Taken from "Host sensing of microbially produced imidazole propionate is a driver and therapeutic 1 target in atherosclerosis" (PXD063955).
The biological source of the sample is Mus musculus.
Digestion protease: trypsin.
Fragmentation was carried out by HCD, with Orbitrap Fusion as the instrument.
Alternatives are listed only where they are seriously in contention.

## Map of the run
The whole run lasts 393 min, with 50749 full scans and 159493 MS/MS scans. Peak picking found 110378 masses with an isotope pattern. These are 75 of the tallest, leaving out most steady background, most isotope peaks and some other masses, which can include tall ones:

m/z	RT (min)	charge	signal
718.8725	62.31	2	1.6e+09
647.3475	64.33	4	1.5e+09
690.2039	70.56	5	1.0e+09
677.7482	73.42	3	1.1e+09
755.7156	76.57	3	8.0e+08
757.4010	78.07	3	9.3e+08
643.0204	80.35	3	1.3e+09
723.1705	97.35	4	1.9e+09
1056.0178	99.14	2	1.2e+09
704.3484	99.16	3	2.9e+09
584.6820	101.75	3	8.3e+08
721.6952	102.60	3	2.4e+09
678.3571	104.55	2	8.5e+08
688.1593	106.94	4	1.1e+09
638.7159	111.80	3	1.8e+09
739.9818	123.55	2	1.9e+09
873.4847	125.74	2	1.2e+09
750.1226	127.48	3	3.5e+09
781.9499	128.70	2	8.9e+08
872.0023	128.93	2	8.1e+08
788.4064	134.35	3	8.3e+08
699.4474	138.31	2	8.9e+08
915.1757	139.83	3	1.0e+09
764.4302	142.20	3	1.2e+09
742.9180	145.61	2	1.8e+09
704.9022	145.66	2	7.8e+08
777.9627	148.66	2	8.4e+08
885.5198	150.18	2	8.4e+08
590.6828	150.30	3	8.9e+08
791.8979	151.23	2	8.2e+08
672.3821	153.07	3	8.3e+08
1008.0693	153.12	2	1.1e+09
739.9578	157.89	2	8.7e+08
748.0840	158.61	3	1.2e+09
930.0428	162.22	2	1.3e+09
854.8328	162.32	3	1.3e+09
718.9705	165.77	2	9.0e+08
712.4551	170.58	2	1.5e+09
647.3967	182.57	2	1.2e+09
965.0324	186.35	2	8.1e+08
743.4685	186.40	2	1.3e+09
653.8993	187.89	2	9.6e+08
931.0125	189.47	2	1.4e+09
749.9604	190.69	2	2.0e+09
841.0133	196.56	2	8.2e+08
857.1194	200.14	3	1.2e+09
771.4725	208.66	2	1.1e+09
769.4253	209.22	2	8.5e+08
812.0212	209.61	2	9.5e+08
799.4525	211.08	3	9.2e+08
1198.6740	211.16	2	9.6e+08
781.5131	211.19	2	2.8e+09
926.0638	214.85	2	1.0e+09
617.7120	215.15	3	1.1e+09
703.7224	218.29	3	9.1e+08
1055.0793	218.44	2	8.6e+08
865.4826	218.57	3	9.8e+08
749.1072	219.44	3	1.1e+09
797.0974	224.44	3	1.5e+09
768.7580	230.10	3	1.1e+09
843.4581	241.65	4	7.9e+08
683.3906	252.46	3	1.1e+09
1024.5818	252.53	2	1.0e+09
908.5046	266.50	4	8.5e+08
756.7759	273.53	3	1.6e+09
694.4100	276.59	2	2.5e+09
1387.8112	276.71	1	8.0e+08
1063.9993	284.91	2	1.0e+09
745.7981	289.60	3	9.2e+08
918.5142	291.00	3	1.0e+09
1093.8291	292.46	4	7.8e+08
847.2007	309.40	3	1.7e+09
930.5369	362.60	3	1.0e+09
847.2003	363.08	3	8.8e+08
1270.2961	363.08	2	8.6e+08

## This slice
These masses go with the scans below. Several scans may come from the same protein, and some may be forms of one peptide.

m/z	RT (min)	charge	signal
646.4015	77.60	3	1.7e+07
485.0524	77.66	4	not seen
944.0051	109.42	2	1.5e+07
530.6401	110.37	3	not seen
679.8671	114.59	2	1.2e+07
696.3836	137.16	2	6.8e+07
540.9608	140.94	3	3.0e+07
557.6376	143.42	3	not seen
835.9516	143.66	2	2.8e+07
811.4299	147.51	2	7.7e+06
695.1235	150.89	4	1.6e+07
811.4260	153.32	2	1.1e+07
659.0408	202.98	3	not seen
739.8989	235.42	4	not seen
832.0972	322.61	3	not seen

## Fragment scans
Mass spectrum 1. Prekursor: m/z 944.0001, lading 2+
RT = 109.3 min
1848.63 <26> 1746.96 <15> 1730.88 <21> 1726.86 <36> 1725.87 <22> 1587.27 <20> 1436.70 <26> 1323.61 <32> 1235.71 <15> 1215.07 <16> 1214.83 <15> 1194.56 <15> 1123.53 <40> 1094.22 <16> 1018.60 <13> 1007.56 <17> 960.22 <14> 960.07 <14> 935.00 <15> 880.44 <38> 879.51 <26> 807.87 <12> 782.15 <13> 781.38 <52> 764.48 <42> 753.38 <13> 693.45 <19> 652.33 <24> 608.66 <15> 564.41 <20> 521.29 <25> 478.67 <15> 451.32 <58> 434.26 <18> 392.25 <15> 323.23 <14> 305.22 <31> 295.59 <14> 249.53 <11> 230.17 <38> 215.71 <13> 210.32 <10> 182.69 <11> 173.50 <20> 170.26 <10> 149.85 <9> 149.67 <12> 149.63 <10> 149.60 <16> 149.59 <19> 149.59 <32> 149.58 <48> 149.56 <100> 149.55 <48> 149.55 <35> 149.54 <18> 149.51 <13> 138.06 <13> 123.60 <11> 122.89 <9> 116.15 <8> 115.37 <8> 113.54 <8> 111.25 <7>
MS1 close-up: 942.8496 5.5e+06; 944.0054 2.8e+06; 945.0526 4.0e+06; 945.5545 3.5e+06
Peak annotations:
  451.32 y1
  781.38 b4
  764.48 y4
  1123.53 b7
  880.44 b5
  1323.61 b9
  305.22 tag ion
  879.51 y5
  1436.70 b10
  521.29 b2
  652.33 b3
  564.41 y2
  693.45 y3
  1007.56 y6
  935.00 prec-H2O++
  392.25 b1
  1194.56 b8
  753.38 a4
Call: (tmtpro)-SEMEVQDAELK(tmtpro)
ID confidence: 90%

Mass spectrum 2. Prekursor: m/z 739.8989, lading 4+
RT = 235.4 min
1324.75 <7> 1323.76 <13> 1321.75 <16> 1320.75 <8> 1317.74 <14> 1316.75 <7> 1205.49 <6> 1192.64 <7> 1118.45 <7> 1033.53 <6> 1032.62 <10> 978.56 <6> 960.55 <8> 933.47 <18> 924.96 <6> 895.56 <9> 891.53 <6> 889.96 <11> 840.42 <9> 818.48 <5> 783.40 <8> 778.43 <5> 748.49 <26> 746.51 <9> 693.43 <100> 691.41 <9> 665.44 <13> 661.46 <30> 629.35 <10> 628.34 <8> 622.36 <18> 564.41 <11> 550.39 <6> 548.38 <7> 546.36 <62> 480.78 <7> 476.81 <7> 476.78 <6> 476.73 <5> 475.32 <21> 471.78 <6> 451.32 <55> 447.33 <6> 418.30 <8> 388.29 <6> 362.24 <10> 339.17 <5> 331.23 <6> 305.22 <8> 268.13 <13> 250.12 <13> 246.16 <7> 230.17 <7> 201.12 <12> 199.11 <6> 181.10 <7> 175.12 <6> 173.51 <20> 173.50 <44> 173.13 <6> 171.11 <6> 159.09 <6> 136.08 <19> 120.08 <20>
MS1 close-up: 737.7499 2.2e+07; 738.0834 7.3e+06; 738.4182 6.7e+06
Peak annotations:
  693.43 b4
  546.36 b3
  451.32 y1
  661.46 y3
  748.49 y4
  475.32 b2
  120.08 imm. F
  933.47 y13++
  665.44 a4
  201.12 int. SI
  564.41 y2
  889.96 y12++
  362.24 b1
  1032.62 y6
  895.56 y5
  840.42 y11++
  305.22 tag ion
  783.40 y10++
  960.55 b7-H2O
  1192.64 y7
  181.10 int. PT-H2O
  199.11 int. PT
  173.13 int. SI-CO
  891.53 b6
  331.23 y3++
  924.96 y13-NH3++
  171.11 int. PT-CO
  447.33 a2
  1033.53 y15++
  978.56 b7
Call: (tmtpro)-GIAFPTSISVNNC(cam)VC(cam)HFSPLK(tmtpro)
ID confidence: 99%

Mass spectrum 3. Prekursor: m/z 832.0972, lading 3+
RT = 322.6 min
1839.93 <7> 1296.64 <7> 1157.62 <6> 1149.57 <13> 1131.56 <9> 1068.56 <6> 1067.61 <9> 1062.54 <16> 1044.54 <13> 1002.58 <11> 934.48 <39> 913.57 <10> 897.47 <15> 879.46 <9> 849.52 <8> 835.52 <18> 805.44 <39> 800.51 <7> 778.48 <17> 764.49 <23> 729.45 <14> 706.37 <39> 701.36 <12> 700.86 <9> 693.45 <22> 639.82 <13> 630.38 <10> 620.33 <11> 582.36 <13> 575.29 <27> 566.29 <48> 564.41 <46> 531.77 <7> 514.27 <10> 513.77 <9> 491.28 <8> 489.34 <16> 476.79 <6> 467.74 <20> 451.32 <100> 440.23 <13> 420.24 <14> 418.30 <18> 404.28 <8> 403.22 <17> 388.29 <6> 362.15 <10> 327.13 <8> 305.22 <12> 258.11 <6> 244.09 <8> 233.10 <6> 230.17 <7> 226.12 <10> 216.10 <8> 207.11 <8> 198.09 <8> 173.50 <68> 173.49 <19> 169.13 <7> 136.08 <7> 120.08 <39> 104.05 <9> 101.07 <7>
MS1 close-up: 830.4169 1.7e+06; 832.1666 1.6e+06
Peak annotations:
  451.32 y1
  564.41 y2
  934.48 b6
  706.37 b4
  120.08 imm. F
  805.44 b5
  764.49 y4
  693.45 y3
  835.52 y5
  1062.54 b7
  420.24 b1
  1149.57 b8
  1044.54 b7-H2O
  305.22 tag ion
  104.05 imm. M
  1067.61 y7
  1131.56 b8-H2O
  216.10 int. TN
  198.09 int. TN-H2O
  491.28 b2
  1296.64 b9
  101.07 imm. Q
  233.10 int. MT
  258.11 int. EQ
Call: (tmtpro)-N(deam)ATNVEQSFMTMAAEIK(tmtpro)
ID confidence: 99%

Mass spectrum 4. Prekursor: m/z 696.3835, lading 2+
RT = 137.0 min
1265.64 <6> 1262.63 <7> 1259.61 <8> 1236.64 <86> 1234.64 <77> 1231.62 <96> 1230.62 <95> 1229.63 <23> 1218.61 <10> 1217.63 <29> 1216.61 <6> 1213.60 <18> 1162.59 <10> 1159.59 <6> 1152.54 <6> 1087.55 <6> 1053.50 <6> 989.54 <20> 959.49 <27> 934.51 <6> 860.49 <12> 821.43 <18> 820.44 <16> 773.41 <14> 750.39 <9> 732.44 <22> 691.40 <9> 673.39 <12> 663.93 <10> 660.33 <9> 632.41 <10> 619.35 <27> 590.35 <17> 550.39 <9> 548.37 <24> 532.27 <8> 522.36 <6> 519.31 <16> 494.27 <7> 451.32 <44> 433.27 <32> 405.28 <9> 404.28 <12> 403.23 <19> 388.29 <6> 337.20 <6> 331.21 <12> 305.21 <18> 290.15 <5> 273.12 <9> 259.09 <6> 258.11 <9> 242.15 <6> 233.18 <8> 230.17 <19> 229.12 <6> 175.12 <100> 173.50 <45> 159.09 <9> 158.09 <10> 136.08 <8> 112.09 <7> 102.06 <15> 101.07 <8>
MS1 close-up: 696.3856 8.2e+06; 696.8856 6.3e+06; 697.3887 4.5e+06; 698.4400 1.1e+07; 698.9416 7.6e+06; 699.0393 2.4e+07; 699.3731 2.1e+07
Peak annotations:
  175.12 y1
  433.27 b1
  619.35 b2
  959.49 y7
  732.44 b3
  989.54 b5
  403.23 y3
  305.21 tag ion
  102.06 imm. E
  773.41 y6
  860.49 b4
  158.09 y1-NH3
  273.12 y2-NH3
  660.33 y5
  405.28 a1
  159.09 imm. W
  532.27 y4
  101.07 imm. Q
  112.09 imm. R-NH3
  290.15 y2
Call: (tmtpro)-QWLQEIDR
ID confidence: 99%

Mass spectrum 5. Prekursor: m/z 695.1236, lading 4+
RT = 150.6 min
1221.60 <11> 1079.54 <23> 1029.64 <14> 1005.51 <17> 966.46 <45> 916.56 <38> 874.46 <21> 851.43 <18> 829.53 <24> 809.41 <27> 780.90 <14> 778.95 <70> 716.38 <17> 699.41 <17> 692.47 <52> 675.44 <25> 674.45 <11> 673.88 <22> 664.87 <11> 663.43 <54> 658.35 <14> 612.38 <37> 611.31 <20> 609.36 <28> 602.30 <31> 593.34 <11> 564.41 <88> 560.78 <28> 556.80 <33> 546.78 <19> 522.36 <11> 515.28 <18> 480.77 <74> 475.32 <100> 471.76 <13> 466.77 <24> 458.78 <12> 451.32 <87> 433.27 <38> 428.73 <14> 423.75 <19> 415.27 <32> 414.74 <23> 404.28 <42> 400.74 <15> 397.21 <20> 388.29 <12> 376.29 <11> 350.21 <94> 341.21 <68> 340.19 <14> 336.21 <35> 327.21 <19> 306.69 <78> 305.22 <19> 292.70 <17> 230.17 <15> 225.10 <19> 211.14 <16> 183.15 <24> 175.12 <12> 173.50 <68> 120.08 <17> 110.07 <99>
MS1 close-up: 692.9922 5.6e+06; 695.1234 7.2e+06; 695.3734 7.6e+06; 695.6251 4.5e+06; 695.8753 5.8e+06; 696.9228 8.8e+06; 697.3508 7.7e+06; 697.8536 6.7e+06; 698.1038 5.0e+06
Peak annotations:
  475.32 b2
  110.07 imm. H
  350.21 b4++
  564.41 y2
  451.32 y1
  306.69 b3++
  480.77 b6++
  778.95 y11++
  341.21 b4-H2O++
  692.47 y3
  404.28 b1
  916.56 y5
  612.38 b3
  415.27 y4++
  602.30 b8-H2O++
  560.78 b7++
  609.36 y8++
  809.41 b12++
  675.44 y3-NH3
  183.15 int. PI-CO
  829.53 y4
  414.74 b5-H2O++
  673.88 y9++
  397.21 int. PIEG
  611.31 b8++
  423.75 b5++
  305.22 tag ion
  225.10 int. HS
  120.08 imm. F
  716.38 b10++
  699.41 b4
  211.14 int. PI
  1029.64 y6
  340.19 int. PIE
  780.90 b11++
  471.76 b6-H2O++
  458.78 y5++
  376.29 a1
  664.87 y9-H2O++
  1221.60 b8
Call: (tmtpro)-VAHSFNC(cam)TPIEGMLSHQLK(tmtpro)
ID confidence: 99%

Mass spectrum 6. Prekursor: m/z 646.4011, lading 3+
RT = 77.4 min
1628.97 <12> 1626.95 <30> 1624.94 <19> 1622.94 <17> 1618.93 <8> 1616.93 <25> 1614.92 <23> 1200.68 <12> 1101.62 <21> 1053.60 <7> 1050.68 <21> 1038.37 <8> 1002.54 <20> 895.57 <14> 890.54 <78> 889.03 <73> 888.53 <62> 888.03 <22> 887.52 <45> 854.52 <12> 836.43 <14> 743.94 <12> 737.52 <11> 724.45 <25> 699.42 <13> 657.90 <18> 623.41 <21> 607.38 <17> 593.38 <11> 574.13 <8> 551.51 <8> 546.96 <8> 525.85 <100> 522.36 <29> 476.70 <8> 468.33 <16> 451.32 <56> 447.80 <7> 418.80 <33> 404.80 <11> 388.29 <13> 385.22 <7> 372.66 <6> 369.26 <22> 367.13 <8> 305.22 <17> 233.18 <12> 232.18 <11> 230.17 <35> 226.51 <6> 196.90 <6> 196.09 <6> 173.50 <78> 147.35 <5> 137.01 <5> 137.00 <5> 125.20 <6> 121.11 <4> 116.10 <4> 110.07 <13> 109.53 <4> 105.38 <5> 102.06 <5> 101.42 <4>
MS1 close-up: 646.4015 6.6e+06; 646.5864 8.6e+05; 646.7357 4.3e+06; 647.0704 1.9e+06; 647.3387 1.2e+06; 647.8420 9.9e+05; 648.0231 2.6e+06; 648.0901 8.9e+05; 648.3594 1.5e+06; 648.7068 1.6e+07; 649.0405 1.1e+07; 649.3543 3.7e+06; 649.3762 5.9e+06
Peak annotations:
  525.85 b4++
  451.32 y1
  887.52 y5
  418.80 b2++
  522.36 y2
  724.45 y4
  369.26 b1++
  1101.62 y7
  1050.68 b4
  623.41 y3
  1002.54 y6
  657.90 b6++
  305.22 tag ion
  607.38 b5++
  468.33 b3++
  699.42 b7-H2O++
  1200.68 y8
  743.94 b8++
  737.52 b1
Call: (tmtpro)-K(tmtpro)VVDYTTAK(tmtpro)
ID confidence: 99%

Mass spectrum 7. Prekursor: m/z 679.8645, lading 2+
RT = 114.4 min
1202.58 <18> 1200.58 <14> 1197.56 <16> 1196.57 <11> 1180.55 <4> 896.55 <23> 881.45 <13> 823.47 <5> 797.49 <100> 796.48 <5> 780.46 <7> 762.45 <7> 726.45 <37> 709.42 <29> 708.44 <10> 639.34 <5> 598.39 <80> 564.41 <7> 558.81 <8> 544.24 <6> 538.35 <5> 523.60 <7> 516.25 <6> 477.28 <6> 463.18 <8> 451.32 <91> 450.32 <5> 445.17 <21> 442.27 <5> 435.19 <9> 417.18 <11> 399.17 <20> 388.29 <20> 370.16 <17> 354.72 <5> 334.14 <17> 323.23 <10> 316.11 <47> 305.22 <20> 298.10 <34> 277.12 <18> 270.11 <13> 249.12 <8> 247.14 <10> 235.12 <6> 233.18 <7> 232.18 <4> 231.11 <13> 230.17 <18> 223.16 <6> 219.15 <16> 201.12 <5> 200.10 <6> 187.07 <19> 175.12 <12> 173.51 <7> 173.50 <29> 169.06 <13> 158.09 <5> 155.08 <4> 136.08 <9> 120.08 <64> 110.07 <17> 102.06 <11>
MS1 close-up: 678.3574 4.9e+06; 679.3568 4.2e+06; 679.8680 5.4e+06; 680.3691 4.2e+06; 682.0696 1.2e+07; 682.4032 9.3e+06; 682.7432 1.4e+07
Peak annotations:
  797.49 y4
  451.32 y1
  598.39 y2
  120.08 imm. F
  316.11 b3
  726.45 y3
  298.10 b3-H2O
  709.42 y3-NH3
  896.55 y5
  445.17 b4-H2O
  305.22 tag ion
  187.07 b2
  277.12 int. EF
  334.14 int. GEF
  219.15 int. FV-CO
  169.06 b2-H2O
  102.06 a1
  708.44 y3-H2O
  247.14 int. FV
  435.19 a4
  249.12 int. EF-CO
  463.18 b4
  780.46 y4-NH3
  200.10 int. AQ
  544.24 b5-H2O
Call: EGEFVAQFK(tmtpro)
ID confidence: 99%

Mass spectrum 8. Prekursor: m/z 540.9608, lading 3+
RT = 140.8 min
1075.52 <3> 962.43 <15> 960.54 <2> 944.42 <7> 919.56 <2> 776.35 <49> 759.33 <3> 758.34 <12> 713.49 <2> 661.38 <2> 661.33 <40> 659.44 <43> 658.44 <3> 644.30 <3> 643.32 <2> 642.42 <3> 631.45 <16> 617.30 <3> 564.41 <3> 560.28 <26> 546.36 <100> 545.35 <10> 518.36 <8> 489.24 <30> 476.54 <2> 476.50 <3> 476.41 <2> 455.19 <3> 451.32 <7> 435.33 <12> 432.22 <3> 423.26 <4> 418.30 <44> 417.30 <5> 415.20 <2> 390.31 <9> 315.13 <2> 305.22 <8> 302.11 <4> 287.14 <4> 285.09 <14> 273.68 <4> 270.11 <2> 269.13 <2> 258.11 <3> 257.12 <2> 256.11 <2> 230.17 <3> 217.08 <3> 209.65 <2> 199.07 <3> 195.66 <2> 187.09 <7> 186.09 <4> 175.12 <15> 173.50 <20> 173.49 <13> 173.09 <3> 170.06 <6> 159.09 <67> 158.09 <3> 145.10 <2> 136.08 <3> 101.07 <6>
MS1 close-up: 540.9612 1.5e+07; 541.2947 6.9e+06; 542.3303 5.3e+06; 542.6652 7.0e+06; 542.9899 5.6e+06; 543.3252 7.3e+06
Peak annotations:
  546.36 b2
  159.09 imm. W
  776.35 y7
  418.30 b1
  659.44 b3
  661.33 y6
  489.24 y4
  560.28 y5
  631.45 a3
  962.43 y8
  175.12 y1
  758.34 y7-H2O
  390.31 a1
  518.36 a2
  305.22 tag ion
  944.42 y8-H2O
  101.07 imm. Q
  287.14 y2-NH3
  302.11 int. WD
  186.09 int. GQ
  199.07 int. DT-H2O
  217.08 int. DT
  644.30 y6-NH3
  642.42 b3-NH3
  158.09 y1-NH3
  432.22 y3
  1075.52 y9
  759.33 y7-NH3
  173.09 int. TA
  258.11 int. QE
  643.32 y6-H2O
  415.20 y3-NH3
  315.13 int. GQE
  145.10 int. TA-CO
  257.12 int. AGQ
  960.54 b5
Call: (tmtpro)-LQIWDTAGQER
ID confidence: 50%
Alternative assignments: (tmtpro)-LQLWDTAGQER (50%)

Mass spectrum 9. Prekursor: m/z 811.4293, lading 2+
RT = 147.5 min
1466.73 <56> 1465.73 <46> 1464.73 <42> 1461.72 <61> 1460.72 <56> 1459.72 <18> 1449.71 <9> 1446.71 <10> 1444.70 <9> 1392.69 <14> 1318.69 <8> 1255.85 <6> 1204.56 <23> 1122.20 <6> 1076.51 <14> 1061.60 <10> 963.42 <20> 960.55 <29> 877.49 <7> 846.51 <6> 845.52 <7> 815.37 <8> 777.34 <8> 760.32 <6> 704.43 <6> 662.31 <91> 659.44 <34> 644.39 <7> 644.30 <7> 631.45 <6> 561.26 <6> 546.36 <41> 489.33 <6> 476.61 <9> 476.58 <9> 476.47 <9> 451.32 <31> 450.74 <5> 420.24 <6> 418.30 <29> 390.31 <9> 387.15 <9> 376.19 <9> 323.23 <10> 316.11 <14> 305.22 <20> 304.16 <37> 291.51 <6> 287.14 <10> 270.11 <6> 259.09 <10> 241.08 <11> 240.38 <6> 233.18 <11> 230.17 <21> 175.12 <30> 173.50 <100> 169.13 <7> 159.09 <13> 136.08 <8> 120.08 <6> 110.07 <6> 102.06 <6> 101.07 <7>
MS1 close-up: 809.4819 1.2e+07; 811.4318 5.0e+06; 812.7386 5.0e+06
Peak annotations:
  662.31 y6
  546.36 b2
  304.16 y2
  659.44 b3
  175.12 y1
  960.55 b5
  418.30 b1
  1204.56 y10
  963.42 y8
  305.22 tag ion
  1076.51 y9
  316.11 int. GEE
  159.09 imm. W
  287.14 y2-NH3
  1061.60 b6
  387.15 int. AGEE
  390.31 a1
  1318.69 b9
  777.34 y7
  644.30 y6-H2O
  845.52 b4
  101.07 imm. Q
  631.45 a3
  760.32 y7-NH3
  102.06 imm. E
  561.26 y5
Call: (tmtpro)-LQIWDTAGEER
ID confidence: 99%

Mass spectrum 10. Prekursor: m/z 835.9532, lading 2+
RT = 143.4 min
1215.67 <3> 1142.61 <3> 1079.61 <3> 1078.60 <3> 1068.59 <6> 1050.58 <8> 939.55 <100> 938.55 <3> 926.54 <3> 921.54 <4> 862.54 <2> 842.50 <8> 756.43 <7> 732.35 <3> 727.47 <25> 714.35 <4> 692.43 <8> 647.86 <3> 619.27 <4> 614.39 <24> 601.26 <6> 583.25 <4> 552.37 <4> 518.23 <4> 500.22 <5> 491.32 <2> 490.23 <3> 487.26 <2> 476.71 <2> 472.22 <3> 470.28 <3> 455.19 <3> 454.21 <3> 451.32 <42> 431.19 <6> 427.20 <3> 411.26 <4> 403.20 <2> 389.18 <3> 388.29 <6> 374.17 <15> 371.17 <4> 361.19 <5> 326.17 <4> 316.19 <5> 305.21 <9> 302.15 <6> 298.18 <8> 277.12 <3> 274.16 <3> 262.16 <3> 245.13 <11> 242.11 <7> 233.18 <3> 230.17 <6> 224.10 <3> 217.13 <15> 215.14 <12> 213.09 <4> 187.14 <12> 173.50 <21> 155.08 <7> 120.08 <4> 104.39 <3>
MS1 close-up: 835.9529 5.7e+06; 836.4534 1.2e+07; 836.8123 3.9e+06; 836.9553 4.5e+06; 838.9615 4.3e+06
Peak annotations:
  939.55 y5
  451.32 y1
  727.47 y3
  614.39 y2
  374.17 int. PFE
  217.13 int. PF-CO
  215.14 b2
  187.14 a2
  245.13 int. PF
  305.21 tag ion
  1050.58 y6-H2O
  842.50 y4
  242.11 int. SGP
  155.08 int. GP
  302.15 int. GPF
  1068.59 y6
  431.19 int. GPFE
  921.54 y5-H2O
  213.09 int. PD
  120.08 imm. F
  326.17 int. PDL
  714.35 b7-H2O
  224.10 int. SGP-H2O
  389.18 int. SGPF
  1215.67 y7
  277.12 int. FE
  647.86 y8-H2O++
  732.35 b7
Call: ITSGPFEPDLYK(tmtpro)
ID confidence: 99%

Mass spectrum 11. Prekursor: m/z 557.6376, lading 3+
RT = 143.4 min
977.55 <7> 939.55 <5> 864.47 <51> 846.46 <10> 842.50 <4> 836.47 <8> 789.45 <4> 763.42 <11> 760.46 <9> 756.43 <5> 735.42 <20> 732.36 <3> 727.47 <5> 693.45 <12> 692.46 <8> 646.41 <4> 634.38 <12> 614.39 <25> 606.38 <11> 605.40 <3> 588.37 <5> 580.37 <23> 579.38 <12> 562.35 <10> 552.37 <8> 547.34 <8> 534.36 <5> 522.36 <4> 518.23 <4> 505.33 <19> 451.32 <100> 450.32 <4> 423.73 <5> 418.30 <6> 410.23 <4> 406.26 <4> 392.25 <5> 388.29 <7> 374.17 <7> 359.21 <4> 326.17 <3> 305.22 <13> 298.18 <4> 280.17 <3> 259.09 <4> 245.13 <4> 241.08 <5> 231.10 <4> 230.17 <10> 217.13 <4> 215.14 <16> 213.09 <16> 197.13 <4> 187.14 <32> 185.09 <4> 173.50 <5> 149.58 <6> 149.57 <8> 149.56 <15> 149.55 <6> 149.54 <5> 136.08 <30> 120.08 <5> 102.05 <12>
Same neutral mass as scan 10, in a different charge state and at about the same time. Recurring here: scan 10's b2, b7, y1, y2, y3, y4 and y5.
Peak annotations:
  451.32 y1
  187.14 a2
  136.08 imm. Y
  614.39 y2
  215.14 b2
  305.22 tag ion
  102.05 imm. E
  374.17 int. PFE
  120.08 imm. F
  727.47 y3
  939.55 y5
  197.13 b2-H2O
  842.50 y4
  732.36 b7
  326.17 int. PDL
Call: ITSGPFEPDLYK(tmtpro)
ID confidence: 99%

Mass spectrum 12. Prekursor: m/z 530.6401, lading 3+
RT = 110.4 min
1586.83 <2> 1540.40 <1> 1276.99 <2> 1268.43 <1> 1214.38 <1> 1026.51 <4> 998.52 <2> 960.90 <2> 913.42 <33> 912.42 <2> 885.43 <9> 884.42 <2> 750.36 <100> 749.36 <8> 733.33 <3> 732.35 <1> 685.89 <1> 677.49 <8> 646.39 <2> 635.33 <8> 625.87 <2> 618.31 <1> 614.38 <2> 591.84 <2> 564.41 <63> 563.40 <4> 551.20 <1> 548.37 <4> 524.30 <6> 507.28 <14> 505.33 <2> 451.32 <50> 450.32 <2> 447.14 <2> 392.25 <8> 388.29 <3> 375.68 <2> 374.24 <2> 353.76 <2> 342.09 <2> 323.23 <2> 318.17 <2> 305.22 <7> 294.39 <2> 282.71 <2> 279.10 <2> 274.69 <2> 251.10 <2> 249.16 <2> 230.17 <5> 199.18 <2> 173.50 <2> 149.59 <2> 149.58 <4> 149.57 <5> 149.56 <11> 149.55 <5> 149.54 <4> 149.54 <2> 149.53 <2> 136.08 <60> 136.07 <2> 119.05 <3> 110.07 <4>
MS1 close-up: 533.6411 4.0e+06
Peak annotations:
  750.36 b4
  564.41 y2
  136.08 imm. Y
  451.32 y1
  913.42 b5
  507.28 b2
  885.43 a5
  677.49 y3
  635.33 b3
  392.25 b1
  305.22 tag ion
  1026.51 b6
  733.33 b4-NH3
  251.10 int. DY-CO
  282.71 y2++
  998.52 a6
  279.10 int. DY
  618.31 b3-NH3
  732.35 b4-H2O
Call: (tmtpro)-SDQDYILK(tmtpro)
ID confidence: 99%

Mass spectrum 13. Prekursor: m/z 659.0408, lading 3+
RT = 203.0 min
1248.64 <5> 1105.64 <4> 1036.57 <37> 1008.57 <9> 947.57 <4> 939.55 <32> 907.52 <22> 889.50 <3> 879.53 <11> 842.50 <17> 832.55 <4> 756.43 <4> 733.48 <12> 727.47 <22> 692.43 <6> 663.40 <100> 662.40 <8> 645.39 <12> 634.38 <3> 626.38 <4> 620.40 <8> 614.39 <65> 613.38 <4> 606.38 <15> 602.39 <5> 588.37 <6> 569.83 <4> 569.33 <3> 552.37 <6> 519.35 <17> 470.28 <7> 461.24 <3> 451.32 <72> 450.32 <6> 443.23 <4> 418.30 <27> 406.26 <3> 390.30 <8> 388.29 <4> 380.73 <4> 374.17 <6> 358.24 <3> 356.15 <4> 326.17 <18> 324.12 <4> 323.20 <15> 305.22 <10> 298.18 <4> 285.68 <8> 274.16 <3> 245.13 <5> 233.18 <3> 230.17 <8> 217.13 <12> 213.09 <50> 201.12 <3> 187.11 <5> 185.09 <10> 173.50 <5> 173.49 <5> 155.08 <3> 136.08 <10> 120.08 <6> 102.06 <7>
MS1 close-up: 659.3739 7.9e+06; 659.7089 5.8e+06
Compared with scan 10, the neutral mass is about 304.21 Da heavier. Recurring here: scan 10's y1, y2, y3, y4 and y5. Shifted by that mass: scan 10's b2 to 519.35, b7 to 1036.57.
Peak annotations:
  663.40 b4
  451.32 y1
  614.39 y2
  213.09 int. PD
  1036.57 b7
  939.55 y5
  418.30 b1
  727.47 y3
  907.52 b6
  326.17 int. PDL
  842.50 y4
  519.35 b2
  606.38 b3
  217.13 int. PF-CO
  645.39 b4-H2O
  879.53 a6
  185.09 int. PD-CO
  305.22 tag ion
  136.08 imm. Y
  1008.57 a7
  390.30 a1
  102.06 imm. E
  470.28 y5++
  120.08 imm. F
  588.37 b3-H2O
  374.17 int. PFE
  1248.64 b9
  245.13 int. PF
  155.08 int. GP
Call: (tmtpro)-ITSGPFEPDLYK(tmtpro)
ID confidence: 99%
Probably mixed in: (tmtpro)-TLTIVDTGIGM(ox)TK(tmtpro), charge 3, m/z 658.72; its peaks: y2 552.37, b3 620.40, b4 733.48, y4 756.43, b5 832.55, b6 947.57, b8 1105.64

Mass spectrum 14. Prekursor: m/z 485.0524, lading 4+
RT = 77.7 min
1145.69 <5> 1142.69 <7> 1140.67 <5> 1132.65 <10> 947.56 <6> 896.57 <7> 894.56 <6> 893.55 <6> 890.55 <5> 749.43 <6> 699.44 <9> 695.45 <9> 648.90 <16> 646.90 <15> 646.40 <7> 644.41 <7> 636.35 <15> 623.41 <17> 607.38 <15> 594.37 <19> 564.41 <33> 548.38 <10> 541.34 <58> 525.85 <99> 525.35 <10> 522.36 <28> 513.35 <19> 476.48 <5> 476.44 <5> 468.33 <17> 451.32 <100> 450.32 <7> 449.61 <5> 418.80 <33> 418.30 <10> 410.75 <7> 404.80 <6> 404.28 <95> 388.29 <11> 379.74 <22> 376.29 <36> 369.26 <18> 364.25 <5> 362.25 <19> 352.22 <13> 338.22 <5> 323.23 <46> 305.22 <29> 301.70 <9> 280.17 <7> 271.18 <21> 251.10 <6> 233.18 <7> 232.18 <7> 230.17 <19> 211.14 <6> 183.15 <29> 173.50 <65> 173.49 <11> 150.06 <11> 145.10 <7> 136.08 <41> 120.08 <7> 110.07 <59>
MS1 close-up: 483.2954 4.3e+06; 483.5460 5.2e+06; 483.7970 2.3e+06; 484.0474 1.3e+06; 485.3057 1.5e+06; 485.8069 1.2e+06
The same neutral mass as scan 6, at another charge and at about the same time. Recurring here: that scan's b1++, b2++, b3++, b4++, b5++, y1, y2 and y3.
Peak annotations:
  451.32 y1
  525.85 b4++
  136.08 imm. Y
  418.80 b2++
  305.22 tag ion
  522.36 y2
  369.26 b1++
  468.33 b3++
  623.41 y3
  648.90 b6-H2O++
  607.38 b5++
  646.40 prec+++
Call: (tmtpro)-K(tmtpro)VVDYTTAK(tmtpro)
ID confidence: 99%

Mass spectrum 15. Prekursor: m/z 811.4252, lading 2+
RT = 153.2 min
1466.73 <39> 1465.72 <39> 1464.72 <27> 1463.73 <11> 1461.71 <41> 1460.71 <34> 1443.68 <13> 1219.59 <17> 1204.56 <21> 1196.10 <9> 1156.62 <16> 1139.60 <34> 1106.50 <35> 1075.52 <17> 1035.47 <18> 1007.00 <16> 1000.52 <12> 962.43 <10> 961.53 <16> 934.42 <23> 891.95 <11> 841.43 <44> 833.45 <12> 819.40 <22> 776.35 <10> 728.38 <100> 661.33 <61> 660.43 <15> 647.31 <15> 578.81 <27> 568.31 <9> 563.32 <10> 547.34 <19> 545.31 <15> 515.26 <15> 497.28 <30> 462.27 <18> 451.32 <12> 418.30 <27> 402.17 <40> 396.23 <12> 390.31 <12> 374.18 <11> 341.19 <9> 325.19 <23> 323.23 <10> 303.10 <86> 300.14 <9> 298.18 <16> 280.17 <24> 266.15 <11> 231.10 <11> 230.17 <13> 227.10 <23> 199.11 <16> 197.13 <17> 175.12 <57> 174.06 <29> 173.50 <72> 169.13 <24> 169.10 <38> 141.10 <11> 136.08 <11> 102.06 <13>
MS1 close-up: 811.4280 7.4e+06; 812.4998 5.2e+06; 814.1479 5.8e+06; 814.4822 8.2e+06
Peak annotations:
  661.33 y6
  175.12 y1
  418.30 b1
  1204.56 y10
  547.34 b2
  1075.52 y9
  961.53 b5
  660.43 b3
  102.06 imm. E
  390.31 a1
  776.35 y7
  962.43 y8
Call: (tmtpro)-LQ(deam)IWDTAGQER
ID confidence: 45%
Alternative assignments: (tmtpro)-LQ(deam)LWDTAGQER (45%)

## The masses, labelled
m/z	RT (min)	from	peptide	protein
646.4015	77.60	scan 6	(tmtpro)-K(tmtpro)VVDYTTAK(tmtpro)	Rab1a
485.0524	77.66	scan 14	(tmtpro)-K(tmtpro)VVDYTTAK(tmtpro)	Rab1a
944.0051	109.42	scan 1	(tmtpro)-SEMEVQDAELK(tmtpro)	Pa2g4
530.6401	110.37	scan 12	(tmtpro)-SDQDYILK(tmtpro)	Pa2g4
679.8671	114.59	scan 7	EGEFVAQFK(tmtpro)	Pa2g4
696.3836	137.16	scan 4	(tmtpro)-QWLQEIDR	Rab1a (or a close relative)
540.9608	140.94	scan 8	(tmtpro)-LQIWDTAGQER (I or L uncertain)	Rab1a (or a close relative)
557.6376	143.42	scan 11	ITSGPFEPDLYK(tmtpro)	Pa2g4
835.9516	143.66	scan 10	ITSGPFEPDLYK(tmtpro)	Pa2g4
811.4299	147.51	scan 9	(tmtpro)-LQIWDTAGEER	Rab1a (or a close relative)
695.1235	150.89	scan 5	(tmtpro)-VAHSFNC(cam)TPIEGMLSHQLK(tmtpro)	Pa2g4
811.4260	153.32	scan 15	(tmtpro)-LQ(deam)IWDTAGQER (I or L uncertain)	Rab1a (or a close relative)
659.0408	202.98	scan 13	(tmtpro)-ITSGPFEPDLYK(tmtpro)	Pa2g4
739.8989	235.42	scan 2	(tmtpro)-GIAFPTSISVNNC(cam)VC(cam)HFSPLK(tmtpro)	Pa2g4
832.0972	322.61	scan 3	(tmtpro)-N(deam)ATNVEQSFMTMAAEIK(tmtpro)	Rab1a

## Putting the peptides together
- Scans 1, 2, 5, 7, 10, 11, 12 and 13: 6 peptides of Proliferation-associated protein 2G4 (Pa2g4, P50580). These scans cover residues 73-101, 173-191, 312-320 and 333-355 of its 394 residues.
- Scans 3, 4, 6, 8, 9, 14 and 15: 5 peptides of Ras-related protein Rab-1A (Rab1a, P62821). These scans cover residues 62-72, 104-111, 132-140 and 157-173 of its 205 residues. 3 of the peptides could also come from a close relative.